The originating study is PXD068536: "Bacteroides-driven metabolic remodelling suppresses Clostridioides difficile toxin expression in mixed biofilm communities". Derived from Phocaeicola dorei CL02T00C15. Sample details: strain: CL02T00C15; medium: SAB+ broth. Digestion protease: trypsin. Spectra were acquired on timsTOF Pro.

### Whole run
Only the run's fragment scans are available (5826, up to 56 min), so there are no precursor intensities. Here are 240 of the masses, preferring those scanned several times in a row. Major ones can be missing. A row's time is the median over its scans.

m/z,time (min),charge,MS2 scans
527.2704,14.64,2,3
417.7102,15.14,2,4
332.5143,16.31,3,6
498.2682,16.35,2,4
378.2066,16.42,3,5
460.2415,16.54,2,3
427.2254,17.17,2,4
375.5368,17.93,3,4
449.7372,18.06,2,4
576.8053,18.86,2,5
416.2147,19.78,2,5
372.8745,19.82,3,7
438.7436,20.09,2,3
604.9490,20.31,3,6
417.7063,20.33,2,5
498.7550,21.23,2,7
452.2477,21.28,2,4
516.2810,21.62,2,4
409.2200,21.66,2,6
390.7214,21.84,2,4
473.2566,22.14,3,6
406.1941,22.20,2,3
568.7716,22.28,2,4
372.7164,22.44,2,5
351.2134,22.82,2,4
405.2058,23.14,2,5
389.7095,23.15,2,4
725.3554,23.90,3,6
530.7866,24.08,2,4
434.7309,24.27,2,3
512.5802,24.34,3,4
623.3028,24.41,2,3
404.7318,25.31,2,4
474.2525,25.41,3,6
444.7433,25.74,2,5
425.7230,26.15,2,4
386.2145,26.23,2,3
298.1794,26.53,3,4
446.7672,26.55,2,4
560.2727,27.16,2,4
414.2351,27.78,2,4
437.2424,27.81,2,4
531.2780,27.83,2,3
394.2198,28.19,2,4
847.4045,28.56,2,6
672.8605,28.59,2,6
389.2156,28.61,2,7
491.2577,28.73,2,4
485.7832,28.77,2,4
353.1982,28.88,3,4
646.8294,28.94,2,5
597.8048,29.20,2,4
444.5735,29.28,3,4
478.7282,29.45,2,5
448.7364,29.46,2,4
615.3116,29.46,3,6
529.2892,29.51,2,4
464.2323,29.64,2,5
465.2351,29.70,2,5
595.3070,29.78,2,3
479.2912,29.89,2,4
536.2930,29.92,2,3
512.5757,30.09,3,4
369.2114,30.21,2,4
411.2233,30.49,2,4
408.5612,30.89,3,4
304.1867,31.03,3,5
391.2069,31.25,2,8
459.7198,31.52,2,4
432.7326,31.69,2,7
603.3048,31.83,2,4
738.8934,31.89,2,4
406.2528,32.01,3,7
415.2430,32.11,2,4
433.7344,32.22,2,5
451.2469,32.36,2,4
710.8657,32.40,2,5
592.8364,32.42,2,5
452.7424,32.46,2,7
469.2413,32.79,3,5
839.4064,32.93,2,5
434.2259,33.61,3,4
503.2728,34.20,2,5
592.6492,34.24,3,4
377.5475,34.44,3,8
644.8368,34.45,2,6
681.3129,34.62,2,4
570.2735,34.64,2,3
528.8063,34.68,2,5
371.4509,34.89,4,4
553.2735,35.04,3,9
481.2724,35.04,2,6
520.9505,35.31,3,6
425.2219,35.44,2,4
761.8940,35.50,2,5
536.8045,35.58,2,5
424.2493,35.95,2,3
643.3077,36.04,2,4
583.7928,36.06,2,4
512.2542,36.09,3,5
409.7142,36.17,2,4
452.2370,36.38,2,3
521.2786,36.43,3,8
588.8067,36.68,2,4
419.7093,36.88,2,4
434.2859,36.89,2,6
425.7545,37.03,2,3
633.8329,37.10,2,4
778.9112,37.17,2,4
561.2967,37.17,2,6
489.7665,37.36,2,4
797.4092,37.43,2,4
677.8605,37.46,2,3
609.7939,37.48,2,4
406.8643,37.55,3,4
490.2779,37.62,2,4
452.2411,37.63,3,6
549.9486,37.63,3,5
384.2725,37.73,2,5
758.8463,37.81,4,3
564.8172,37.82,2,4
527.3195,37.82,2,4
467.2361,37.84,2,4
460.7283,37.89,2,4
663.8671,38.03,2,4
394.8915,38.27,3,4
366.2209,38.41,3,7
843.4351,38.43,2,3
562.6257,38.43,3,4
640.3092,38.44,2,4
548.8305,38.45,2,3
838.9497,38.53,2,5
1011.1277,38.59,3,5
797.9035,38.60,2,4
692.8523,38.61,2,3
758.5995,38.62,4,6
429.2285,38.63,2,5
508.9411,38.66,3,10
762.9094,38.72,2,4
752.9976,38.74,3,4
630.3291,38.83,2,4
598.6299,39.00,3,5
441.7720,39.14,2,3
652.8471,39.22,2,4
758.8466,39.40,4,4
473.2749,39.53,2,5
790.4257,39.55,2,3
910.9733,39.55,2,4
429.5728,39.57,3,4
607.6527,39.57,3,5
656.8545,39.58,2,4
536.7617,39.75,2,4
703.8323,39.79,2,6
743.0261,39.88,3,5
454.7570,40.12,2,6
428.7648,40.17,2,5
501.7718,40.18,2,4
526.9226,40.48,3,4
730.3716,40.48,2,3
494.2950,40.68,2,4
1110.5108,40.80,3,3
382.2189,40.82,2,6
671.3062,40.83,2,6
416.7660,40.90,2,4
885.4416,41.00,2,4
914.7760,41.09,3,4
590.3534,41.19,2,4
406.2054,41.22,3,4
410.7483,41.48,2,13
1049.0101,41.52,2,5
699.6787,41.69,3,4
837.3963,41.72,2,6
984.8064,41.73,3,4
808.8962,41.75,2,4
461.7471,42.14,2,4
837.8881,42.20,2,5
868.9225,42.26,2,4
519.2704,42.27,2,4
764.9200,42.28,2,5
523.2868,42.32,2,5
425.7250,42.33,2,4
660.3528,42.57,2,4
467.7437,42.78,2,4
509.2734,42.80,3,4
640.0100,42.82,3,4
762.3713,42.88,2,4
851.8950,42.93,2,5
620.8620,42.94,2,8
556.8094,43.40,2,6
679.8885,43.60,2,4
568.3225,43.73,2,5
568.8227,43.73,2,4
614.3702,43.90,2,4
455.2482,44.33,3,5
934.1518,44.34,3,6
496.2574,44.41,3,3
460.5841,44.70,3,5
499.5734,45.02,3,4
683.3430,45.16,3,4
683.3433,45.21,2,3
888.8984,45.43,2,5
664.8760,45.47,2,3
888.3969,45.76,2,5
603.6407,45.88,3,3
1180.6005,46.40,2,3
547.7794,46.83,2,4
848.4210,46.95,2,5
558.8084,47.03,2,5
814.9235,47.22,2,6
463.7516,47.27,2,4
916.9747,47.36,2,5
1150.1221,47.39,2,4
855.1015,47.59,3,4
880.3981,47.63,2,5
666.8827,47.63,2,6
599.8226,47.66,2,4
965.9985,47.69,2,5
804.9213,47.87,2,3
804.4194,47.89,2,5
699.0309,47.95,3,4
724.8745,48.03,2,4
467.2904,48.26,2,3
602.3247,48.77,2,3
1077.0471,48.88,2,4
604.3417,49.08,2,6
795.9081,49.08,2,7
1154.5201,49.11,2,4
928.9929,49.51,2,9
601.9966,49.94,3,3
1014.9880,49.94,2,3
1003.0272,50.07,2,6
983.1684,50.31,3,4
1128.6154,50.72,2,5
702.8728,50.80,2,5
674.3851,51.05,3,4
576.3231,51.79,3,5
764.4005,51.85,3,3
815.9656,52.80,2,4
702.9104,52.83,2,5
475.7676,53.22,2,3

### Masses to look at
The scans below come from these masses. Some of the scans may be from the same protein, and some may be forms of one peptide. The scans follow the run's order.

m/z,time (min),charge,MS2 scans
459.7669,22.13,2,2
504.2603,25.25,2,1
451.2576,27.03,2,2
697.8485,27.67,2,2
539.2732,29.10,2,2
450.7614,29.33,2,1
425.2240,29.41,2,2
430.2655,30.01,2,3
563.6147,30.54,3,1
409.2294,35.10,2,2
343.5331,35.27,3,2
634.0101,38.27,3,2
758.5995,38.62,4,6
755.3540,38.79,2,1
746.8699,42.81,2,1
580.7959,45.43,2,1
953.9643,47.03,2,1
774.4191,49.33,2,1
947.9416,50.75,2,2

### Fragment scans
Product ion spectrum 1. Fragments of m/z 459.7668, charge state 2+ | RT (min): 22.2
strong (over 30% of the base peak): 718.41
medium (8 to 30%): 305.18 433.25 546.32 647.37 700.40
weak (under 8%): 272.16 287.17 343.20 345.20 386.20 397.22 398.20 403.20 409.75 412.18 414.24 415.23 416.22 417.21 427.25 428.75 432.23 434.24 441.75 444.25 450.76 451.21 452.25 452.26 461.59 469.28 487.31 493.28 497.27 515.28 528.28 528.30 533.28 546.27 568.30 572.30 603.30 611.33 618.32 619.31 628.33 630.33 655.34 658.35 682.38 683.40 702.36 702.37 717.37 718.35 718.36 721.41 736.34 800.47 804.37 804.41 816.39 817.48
Peak identities: 305.18: y3, 546.32: y5, 647.37: y6, 718.41: y7, 817.48: y8, 272.16: b3, 415.23: y4-H2O, 416.22: y4-NH3, 700.40: y7-H2O, 450.76: p-H2O²⁺, 343.20: int. TLQ, 414.24: int. ATLQ, 444.25: int. TLQT
Interpretation: TVATLQTGK
Posterior probability: 99%
Protein: DUF4295 domain-containing protein (CE91St7_36900, A0A1Y4PKV9)

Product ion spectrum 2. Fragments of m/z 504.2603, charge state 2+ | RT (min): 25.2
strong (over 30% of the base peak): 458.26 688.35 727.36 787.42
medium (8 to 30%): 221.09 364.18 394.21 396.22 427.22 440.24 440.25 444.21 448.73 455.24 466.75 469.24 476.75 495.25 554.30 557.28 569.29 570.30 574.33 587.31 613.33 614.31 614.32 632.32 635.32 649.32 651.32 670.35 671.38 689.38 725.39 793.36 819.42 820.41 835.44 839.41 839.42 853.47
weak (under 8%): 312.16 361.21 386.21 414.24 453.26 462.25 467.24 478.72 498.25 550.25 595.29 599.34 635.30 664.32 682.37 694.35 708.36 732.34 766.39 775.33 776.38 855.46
Peak identities: 361.21: y3, 458.26: y4, 587.31: y5, 688.35: y6, 787.42: y7, 394.21: y7²⁺, 221.09: b2, 550.25: b5, 440.25: y4-H2O, 569.29: y5-H2O, 670.35: y6-H2O, 467.24: y8-NH3²⁺, 495.25: p-H2O²⁺, 312.16: int. PVD, 427.22: int. VTEP
Interpretation: GYVTEPVDK
Posterior probability: 90%
Protein: Quinolinate synthase (nadA, A0A0K2HGG7)

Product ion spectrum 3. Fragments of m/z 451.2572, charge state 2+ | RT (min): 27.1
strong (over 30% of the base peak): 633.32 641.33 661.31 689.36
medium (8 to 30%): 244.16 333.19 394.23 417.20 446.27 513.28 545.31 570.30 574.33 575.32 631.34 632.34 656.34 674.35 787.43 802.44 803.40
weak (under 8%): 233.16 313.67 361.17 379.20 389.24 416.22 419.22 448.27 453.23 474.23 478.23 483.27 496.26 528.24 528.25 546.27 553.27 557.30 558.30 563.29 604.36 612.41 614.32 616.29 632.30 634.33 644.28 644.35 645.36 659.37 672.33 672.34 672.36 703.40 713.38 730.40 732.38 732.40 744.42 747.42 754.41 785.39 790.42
Peak identities: 333.19: y3, 446.27: y4, 574.33: y5, 689.36: y6, 802.44: y7, 557.30: y5-NH3, 672.33: y6-NH3
Interpretation: VLDQIASR
Posterior probability: 99%
Protein: 1-(5-phosphoribosyl)-5-[(5-phosphoribosylamino)methylideneamino] imidazole-4-carboxamide isomerase (hisA, A0A5C6KTE9)

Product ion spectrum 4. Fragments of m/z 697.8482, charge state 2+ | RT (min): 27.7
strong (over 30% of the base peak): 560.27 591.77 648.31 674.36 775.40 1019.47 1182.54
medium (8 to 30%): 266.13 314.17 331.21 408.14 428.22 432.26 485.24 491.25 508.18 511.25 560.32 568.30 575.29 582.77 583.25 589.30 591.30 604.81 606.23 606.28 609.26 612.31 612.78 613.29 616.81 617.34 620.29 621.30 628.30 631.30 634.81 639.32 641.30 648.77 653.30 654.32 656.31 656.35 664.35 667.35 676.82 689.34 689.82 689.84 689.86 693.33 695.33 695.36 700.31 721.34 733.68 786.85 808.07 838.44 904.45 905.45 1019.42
Peak identities: 331.21: y3, 432.26: y4, 560.32: y5, 674.36: y6, 775.40: y7, 904.45: y8, 1019.47: y9, 1182.54: y10, 591.77: y10²⁺, 648.31: y11²⁺, 491.25: b4, 620.29: b5, 721.34: b6, 656.35: y6-H2O, 582.77: y10-H2O²⁺, 583.25: y10-NH3²⁺, 639.32: y11-H2O²⁺, 689.34: p-NH3²⁺, 408.14: int. YDE, 689.84: p-NH3²⁺ 13C, 905.45: y8 13C
Interpretation: VIYDETNQTGVR
Posterior probability: 99%
Protein: DUF4138 domain-containing protein (QNN11_20895, A0A413GLM8)

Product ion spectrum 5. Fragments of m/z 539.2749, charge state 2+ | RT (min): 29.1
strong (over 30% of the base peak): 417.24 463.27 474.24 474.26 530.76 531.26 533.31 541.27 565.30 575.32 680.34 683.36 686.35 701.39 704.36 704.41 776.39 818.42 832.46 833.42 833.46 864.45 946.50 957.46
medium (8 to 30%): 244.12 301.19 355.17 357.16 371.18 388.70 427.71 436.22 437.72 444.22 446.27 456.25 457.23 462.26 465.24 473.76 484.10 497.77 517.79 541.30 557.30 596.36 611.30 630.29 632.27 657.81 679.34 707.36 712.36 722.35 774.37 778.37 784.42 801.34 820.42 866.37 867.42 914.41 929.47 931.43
Peak identities: 446.27: y3, 575.32: y4, 704.36: y5, 832.46: y6, 946.50: y7, 473.76: y7²⁺, 632.27: b5, 931.43: b7, 557.30: y4-H2O, 686.35: y5-H2O, 929.47: y7-NH3, 465.24: y7-NH3²⁺, 357.16: b3-NH3, 801.34: b6-NH3, 914.41: b7-NH3, 530.76: p-NH3²⁺, 531.26: p-NH3²⁺ 13C, 833.46: y6 13C
Interpretation: MNKEEWLK
Posterior probability: 99%
Protein: Quinolinate synthase (nadA, A0A0K2HGG7)

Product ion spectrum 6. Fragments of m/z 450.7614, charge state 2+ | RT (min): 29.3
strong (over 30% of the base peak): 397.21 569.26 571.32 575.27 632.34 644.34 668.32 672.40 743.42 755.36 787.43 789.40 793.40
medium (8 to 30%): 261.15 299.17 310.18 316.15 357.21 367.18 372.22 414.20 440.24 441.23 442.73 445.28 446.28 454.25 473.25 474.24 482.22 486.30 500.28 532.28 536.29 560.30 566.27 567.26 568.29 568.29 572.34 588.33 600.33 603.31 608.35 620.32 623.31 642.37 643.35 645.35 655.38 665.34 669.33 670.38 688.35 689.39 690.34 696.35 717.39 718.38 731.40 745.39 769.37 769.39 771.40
Peak identities: 261.15: y2, 445.28: y4, 672.40: y7, 787.43: y8, 357.21: y3-NH3, 655.38: y7-NH3
Interpretation: LDGGIAINK
Posterior probability: 98%
Protein: RagB/SusD family nutrient uptake outer membrane protein (QNN11_05460, A0AA95KX24)

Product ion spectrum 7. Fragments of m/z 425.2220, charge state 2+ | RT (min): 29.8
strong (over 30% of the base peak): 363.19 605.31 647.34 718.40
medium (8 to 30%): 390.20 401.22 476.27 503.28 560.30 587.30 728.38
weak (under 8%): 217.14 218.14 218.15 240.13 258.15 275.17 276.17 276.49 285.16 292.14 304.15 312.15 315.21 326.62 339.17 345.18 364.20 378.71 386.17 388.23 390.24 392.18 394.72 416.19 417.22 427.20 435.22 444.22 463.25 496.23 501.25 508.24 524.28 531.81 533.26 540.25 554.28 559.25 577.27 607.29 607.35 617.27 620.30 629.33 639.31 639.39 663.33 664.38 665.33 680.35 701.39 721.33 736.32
Peak identities: 363.19: y3, 476.27: y4, 605.31: y5, 718.40: y6, 258.15: y2-H2O, 345.18: y3-H2O, 587.30: y5-H2O, 217.14: a2
Interpretation: MLEISEK
Posterior probability: 85%
Alternatives: other, probability 15%
Protein: Quinolinate synthase (nadA, A0A0K2HGG7)

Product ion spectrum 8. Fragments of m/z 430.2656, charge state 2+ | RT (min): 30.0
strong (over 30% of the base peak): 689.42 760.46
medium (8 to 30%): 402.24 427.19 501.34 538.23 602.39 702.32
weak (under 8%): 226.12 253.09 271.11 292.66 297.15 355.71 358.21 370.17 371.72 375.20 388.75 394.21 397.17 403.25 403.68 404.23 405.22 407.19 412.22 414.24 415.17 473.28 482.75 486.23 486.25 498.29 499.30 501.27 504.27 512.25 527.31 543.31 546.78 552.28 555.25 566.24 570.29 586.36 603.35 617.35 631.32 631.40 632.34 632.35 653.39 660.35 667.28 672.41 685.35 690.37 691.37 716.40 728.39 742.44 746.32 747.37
Peak identities: 501.34: y5, 602.39: y6, 689.42: y7, 760.46: y8, 742.44: y8-H2O, 371.72: y8-H2O²⁺, 412.22: b5-H2O
Interpretation: VASTAGLLK
Posterior probability: 98%
Protein: Quinolinate synthase (nadA, A0A0K2HGG7)

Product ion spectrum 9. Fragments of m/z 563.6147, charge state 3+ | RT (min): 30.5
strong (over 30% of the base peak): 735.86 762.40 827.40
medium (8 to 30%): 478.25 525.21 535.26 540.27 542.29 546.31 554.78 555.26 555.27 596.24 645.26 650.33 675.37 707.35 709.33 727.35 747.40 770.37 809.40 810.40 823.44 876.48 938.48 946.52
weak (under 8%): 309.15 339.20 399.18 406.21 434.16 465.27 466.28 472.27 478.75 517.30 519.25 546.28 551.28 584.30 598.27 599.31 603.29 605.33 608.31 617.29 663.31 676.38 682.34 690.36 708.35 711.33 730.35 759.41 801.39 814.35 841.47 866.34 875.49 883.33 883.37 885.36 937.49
Peak identities: 517.30: y5, 675.37: y7, 762.40: y8, 875.49: y9, 946.52: y10, 542.29: y11²⁺, 650.33: y13²⁺, 707.35: y14²⁺, 735.86: y15²⁺, 809.40: y16²⁺, 814.35: b8, 727.35: y15-NH3²⁺
Interpretation: AFGNSEHAISASGEALK
Posterior probability: 99%
Protein: RagB/SusD family nutrient uptake outer membrane protein (QNN11_05460, A0AA95KX24)

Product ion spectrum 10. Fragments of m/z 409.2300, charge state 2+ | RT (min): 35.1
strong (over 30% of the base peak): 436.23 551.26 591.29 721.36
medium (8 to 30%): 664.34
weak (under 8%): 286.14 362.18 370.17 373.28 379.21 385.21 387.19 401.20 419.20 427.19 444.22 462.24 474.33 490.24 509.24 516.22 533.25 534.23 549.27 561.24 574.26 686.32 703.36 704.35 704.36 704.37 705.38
Peak identities: 387.19: y3, 444.22: y4, 591.29: y5, 704.37: y6, 370.17: y3-NH3, 427.19: y4-NH3, 574.26: y5-NH3
Interpretation: IIFGPDR
Posterior probability: 98%
Protein: Quinolinate synthase (nadA, A0A0K2HGG7)

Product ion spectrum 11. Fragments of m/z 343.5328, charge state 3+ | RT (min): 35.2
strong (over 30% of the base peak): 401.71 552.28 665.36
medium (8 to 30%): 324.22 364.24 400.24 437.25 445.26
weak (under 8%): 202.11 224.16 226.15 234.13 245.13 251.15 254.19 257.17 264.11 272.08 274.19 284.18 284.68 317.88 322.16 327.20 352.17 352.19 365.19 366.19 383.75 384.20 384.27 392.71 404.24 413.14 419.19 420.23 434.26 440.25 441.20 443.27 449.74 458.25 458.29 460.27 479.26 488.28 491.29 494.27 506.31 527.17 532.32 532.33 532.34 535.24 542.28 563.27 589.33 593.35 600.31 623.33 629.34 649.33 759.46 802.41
Peak identities: 274.19: y2, 437.25: y3, 552.28: y4, 665.36: y5, 802.41: y6, 401.71: y6²⁺, 458.25: y7²⁺, 364.24: b3, 420.23: y3-NH3, 535.24: y4-NH3, 392.71: y6-H2O²⁺, 449.74: y7-NH3²⁺, 251.15: int. LH, 479.26: int. LHID
Interpretation: ILHIDYVR
Posterior probability: 99%
Protein: Carboxypeptidase-like regulatory domain-containing protein (DWW04_01155, A0A0K2HNS7)

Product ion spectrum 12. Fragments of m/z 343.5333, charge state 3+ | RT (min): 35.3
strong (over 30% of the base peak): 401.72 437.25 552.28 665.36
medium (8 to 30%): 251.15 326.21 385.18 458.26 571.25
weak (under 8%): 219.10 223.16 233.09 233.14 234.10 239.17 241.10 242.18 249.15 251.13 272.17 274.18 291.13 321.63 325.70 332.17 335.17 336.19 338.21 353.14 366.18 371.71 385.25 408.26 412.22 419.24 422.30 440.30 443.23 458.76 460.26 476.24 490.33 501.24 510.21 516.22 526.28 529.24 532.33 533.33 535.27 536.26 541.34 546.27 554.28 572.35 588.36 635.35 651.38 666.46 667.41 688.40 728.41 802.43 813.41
The same precursor as scan 11 and at about the same time. Recurring here: that scan's y3, y4, y5 and y6²⁺.
Peak identities: 437.25: y3, 552.28: y4, 665.36: y5, 802.43: y6, 401.72: y6²⁺, 458.26: y7²⁺, 419.24: y3-H2O, 223.16: int. LH-CO, 251.15: int. LH, 366.18: int. HID
Interpretation: ILHIDYVR
Posterior probability: 99%
Protein: Carboxypeptidase-like regulatory domain-containing protein (DWW04_01155, A0A0K2HNS7)

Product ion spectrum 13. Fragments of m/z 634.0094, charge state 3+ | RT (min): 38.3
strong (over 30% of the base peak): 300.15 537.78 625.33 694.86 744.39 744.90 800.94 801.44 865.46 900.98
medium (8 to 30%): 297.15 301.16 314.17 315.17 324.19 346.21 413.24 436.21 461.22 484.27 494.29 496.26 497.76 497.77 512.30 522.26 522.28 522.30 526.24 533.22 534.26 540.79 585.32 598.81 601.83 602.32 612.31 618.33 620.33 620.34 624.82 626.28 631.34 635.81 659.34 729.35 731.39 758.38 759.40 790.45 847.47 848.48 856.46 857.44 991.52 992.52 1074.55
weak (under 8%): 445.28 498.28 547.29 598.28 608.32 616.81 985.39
Peak identities: 346.21: y4, 445.28: y5, 631.34: y7, 759.40: y8, 1074.55: y11, 537.78: y11²⁺, 601.83: y12²⁺, 659.34: y13²⁺, 694.86: y14²⁺, 744.39: y15²⁺, 800.94: y16²⁺, 865.46: y17²⁺, 900.98: y18²⁺, 300.15: b3, 413.24: b4, 512.30: b5, 856.46: y17-H2O²⁺, 314.17: int. AEL, 315.17: int. ADK, 744.90: y15²⁺ 13C, 801.44: y16²⁺ 13C
Interpretation: VAELVADKPAFQDAVAAGK
Posterior probability: 99%
Protein: RagB/SusD family nutrient uptake outer membrane protein (QNN11_05460, A0AA95KX24)

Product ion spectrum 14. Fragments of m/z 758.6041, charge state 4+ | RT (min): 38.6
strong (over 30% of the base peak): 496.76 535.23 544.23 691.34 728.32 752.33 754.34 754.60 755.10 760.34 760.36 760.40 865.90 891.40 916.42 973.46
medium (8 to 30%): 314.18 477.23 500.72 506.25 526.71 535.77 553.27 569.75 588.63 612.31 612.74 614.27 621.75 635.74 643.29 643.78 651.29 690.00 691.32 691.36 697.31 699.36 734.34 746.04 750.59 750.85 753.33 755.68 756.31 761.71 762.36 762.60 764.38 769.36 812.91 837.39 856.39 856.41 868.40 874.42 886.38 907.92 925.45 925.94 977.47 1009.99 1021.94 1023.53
Peak identities: no ion series assigned
Interpretation: none found

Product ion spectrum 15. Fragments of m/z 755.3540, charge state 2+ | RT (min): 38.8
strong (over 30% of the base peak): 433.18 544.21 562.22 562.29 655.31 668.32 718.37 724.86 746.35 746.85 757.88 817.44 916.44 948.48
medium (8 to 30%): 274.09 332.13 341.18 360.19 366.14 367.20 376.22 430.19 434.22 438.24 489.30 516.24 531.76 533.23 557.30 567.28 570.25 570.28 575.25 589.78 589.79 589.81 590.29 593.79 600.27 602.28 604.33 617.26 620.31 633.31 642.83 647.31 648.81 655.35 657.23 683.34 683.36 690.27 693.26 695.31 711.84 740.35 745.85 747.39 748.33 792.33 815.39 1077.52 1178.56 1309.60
Peak identities: 376.22: y3, 489.30: y4, 604.33: y5, 718.37: y6, 817.44: y7, 948.48: y8, 1077.52: y9, 1178.56: y10, 589.79: y10²⁺, 1309.60: y11, 655.31: y11²⁺, 332.13: b3, 433.18: b4, 562.22: b5, 693.26: b6, 792.33: b7, 544.21: b5-H2O, 746.35: p-H2O²⁺, 746.85: p-NH3²⁺, 590.29: y10²⁺ 13C
Interpretation: AEMTEMVNDLQTK
Posterior probability: 99%
Protein: RagB/SusD family nutrient uptake outer membrane protein (QNN11_05460, A0AA95KX24)

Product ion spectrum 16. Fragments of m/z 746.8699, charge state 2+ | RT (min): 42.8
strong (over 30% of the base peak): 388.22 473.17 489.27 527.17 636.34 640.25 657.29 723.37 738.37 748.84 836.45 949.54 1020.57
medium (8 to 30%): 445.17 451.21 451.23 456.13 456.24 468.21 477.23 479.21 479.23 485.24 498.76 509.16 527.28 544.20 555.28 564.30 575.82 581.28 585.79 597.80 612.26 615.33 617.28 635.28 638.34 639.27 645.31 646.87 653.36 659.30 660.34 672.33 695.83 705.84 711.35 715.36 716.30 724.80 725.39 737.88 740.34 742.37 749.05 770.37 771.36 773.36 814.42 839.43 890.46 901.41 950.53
Peak identities: 388.22: y4, 489.27: y5, 636.34: y6, 723.37: y7, 836.45: y8, 949.54: y9, 1020.57: y10, 473.17: b5, 544.20: b6, 657.29: b7, 770.37: b8, 456.13: b5-NH3, 527.17: b6-NH3, 639.27: b7-H2O, 640.25: b7-NH3, 445.17: a5, 742.37: a8
Interpretation: GDGNEALLSFTPGSK
Posterior probability: 99%
Protein: RagB/SusD family nutrient uptake outer membrane protein (QNN11_05460, A0AA95KX24)

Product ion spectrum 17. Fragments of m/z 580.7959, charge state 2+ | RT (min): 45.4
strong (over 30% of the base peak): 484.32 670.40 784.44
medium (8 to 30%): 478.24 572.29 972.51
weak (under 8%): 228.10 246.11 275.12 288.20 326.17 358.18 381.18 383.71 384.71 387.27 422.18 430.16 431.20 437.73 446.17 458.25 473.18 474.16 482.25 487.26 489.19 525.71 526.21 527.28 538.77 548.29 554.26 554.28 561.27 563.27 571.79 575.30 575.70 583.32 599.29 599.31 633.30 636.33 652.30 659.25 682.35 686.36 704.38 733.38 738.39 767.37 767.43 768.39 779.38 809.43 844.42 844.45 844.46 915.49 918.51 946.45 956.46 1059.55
Peak identities: 288.20: y2, 387.27: y3, 484.32: y4, 670.40: y5, 784.44: y6, 915.49: y7, 458.25: y7²⁺, 972.51: y8, 1059.55: y9, 246.11: b3, 767.43: y6-NH3, 478.24: y8-NH3²⁺, 228.10: b3-H2O, 473.18: b5-H2O, 474.16: b5-NH3, 659.25: b6-H2O, 571.79: p-H2O²⁺, 572.29: p-NH3²⁺, 489.19: int. GMNW
Interpretation: TSGMNWPVLR
Posterior probability: 99%
Protein: RagB/SusD family nutrient uptake outer membrane protein (QNN11_05460, A0AA95KX24)

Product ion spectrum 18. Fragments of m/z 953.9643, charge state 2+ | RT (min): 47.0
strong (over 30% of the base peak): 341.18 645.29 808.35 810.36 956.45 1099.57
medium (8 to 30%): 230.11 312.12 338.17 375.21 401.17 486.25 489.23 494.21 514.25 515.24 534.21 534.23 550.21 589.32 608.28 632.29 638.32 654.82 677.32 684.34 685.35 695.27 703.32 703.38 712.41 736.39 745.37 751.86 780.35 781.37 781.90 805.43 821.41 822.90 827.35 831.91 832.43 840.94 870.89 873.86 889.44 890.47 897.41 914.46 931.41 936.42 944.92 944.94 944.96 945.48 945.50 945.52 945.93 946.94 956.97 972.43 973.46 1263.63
Peak identities: 589.32: y5, 703.38: y7, 832.43: y8, 889.44: y9, 1099.57: y11, 401.17: b4, 514.25: b5, 645.29: b6, 808.35: b7, 745.37: y14-NH3²⁺, 312.12: b3-H2O, 486.25: a5, 944.96: p-H2O²⁺
Interpretation: EAEALMYPLGEGGITAER
Posterior probability: 90%
Protein: RagB/SusD family nutrient uptake outer membrane protein (QNN11_05460, A0AA95KX24)

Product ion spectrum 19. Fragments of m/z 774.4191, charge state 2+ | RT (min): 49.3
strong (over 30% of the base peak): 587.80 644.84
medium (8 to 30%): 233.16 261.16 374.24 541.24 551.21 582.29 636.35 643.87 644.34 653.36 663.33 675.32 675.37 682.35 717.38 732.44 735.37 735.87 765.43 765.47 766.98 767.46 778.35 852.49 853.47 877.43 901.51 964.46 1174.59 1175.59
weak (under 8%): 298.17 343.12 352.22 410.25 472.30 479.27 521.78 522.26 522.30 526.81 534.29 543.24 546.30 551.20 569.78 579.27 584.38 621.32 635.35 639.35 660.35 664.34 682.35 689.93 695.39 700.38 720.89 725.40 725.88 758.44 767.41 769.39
Peak identities: 663.33: y6, 877.43: y8, 964.46: y9, 1174.59: y11, 587.80: y11²⁺, 644.34: y12²⁺, 261.16: b2, 374.24: b3, 584.38: b5, 233.16: a2, 298.17: int. PIS, 644.84: y12²⁺ 13C
Interpretation: FILPISVDETASQK
Posterior probability: 99%
Protein: Carboxypeptidase-like regulatory domain-containing protein (DWW04_01155, A0A0K2HNS7)

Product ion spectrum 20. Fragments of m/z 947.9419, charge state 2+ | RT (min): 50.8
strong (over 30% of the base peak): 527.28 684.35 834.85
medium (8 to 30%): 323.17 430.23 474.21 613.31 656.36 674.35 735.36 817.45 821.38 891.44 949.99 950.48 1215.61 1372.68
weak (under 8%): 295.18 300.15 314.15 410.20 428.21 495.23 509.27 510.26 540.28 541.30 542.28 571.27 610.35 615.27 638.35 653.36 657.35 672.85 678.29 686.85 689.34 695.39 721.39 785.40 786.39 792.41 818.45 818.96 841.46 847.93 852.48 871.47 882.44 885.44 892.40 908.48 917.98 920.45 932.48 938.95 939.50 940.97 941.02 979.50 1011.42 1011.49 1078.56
Peak identities: 678.29: y6, 1011.42: y9, 834.85: y14²⁺, 721.39: b6
Interpretation: IIPSFYYGEFEAGDMR
Posterior probability: 90%
Protein: RagB/SusD family nutrient uptake outer membrane protein (QNN11_05460, A0AA95KX24)

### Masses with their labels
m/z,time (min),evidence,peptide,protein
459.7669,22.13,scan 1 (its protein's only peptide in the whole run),TVATLQTGK,DUF4295 domain-containing protein (A0A1Y4PKV9) (rests on one peptide)
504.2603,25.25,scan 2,GYVTEPVDK,nadA
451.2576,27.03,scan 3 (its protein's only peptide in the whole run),VLDQIASR,hisA (rests on one peptide)
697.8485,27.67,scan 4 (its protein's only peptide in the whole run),VIYDETNQTGVR,DUF4138 domain-containing protein (A0A413GLM8) (rests on one peptide)
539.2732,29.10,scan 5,MNKEEWLK,nadA
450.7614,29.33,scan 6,LDGGIAINK,RagB/SusD family nutrient uptake outer membrane protein (A0AA95KX24)
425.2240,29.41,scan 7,MLEISEK,nadA
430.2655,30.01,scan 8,VASTAGLLK,nadA
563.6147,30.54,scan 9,AFGNSEHAISASGEALK,RagB/SusD family nutrient uptake outer membrane protein (A0AA95KX24)
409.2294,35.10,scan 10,IIFGPDR,nadA
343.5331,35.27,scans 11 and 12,ILHIDYVR,Carboxypeptidase-like regulatory domain-containing protein (A0A0K2HNS7)
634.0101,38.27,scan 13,VAELVADKPAFQDAVAAGK,RagB/SusD family nutrient uptake outer membrane protein (A0AA95KX24)
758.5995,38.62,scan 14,unlabelled,-
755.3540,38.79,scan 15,AEMTEMVNDLQTK,RagB/SusD family nutrient uptake outer membrane protein (A0AA95KX24)
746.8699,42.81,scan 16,GDGNEALLSFTPGSK,RagB/SusD family nutrient uptake outer membrane protein (A0AA95KX24)
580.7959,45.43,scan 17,TSGMNWPVLR,RagB/SusD family nutrient uptake outer membrane protein (A0AA95KX24)
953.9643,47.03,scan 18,EAEALMYPLGEGGITAER,RagB/SusD family nutrient uptake outer membrane protein (A0AA95KX24)
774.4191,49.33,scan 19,FILPISVDETASQK,Carboxypeptidase-like regulatory domain-containing protein (A0A0K2HNS7)
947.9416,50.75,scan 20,IIPSFYYGEFEAGDMR,RagB/SusD family nutrient uptake outer membrane protein (A0AA95KX24)

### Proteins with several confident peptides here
- Scans 2, 5, 7, 8 and 10: 5 peptides of Quinolinate synthase (nadA, A0A0K2HGG7). These scans cover residues 1-8, 10-18, 161-167, 228-236 and 321-327 of its 330 residues.
- Scans 6, 9, 13, 15, 16, 17, 18 and 20: 8 peptides of RagB/SusD family nutrient uptake outer membrane protein (QNN11_05460, A0AA95KX24). These scans cover residues 117-135, 194-211, 363-378, 390-413, 429-438, 470-486 and 522-534 of its 678 residues.
- Scans 11, 12 and 19: 2 peptides of Carboxypeptidase-like regulatory domain-containing protein (DWW04_01155, A0A0K2HNS7). These scans cover residues 190-203 and 827-834 of its 857 residues.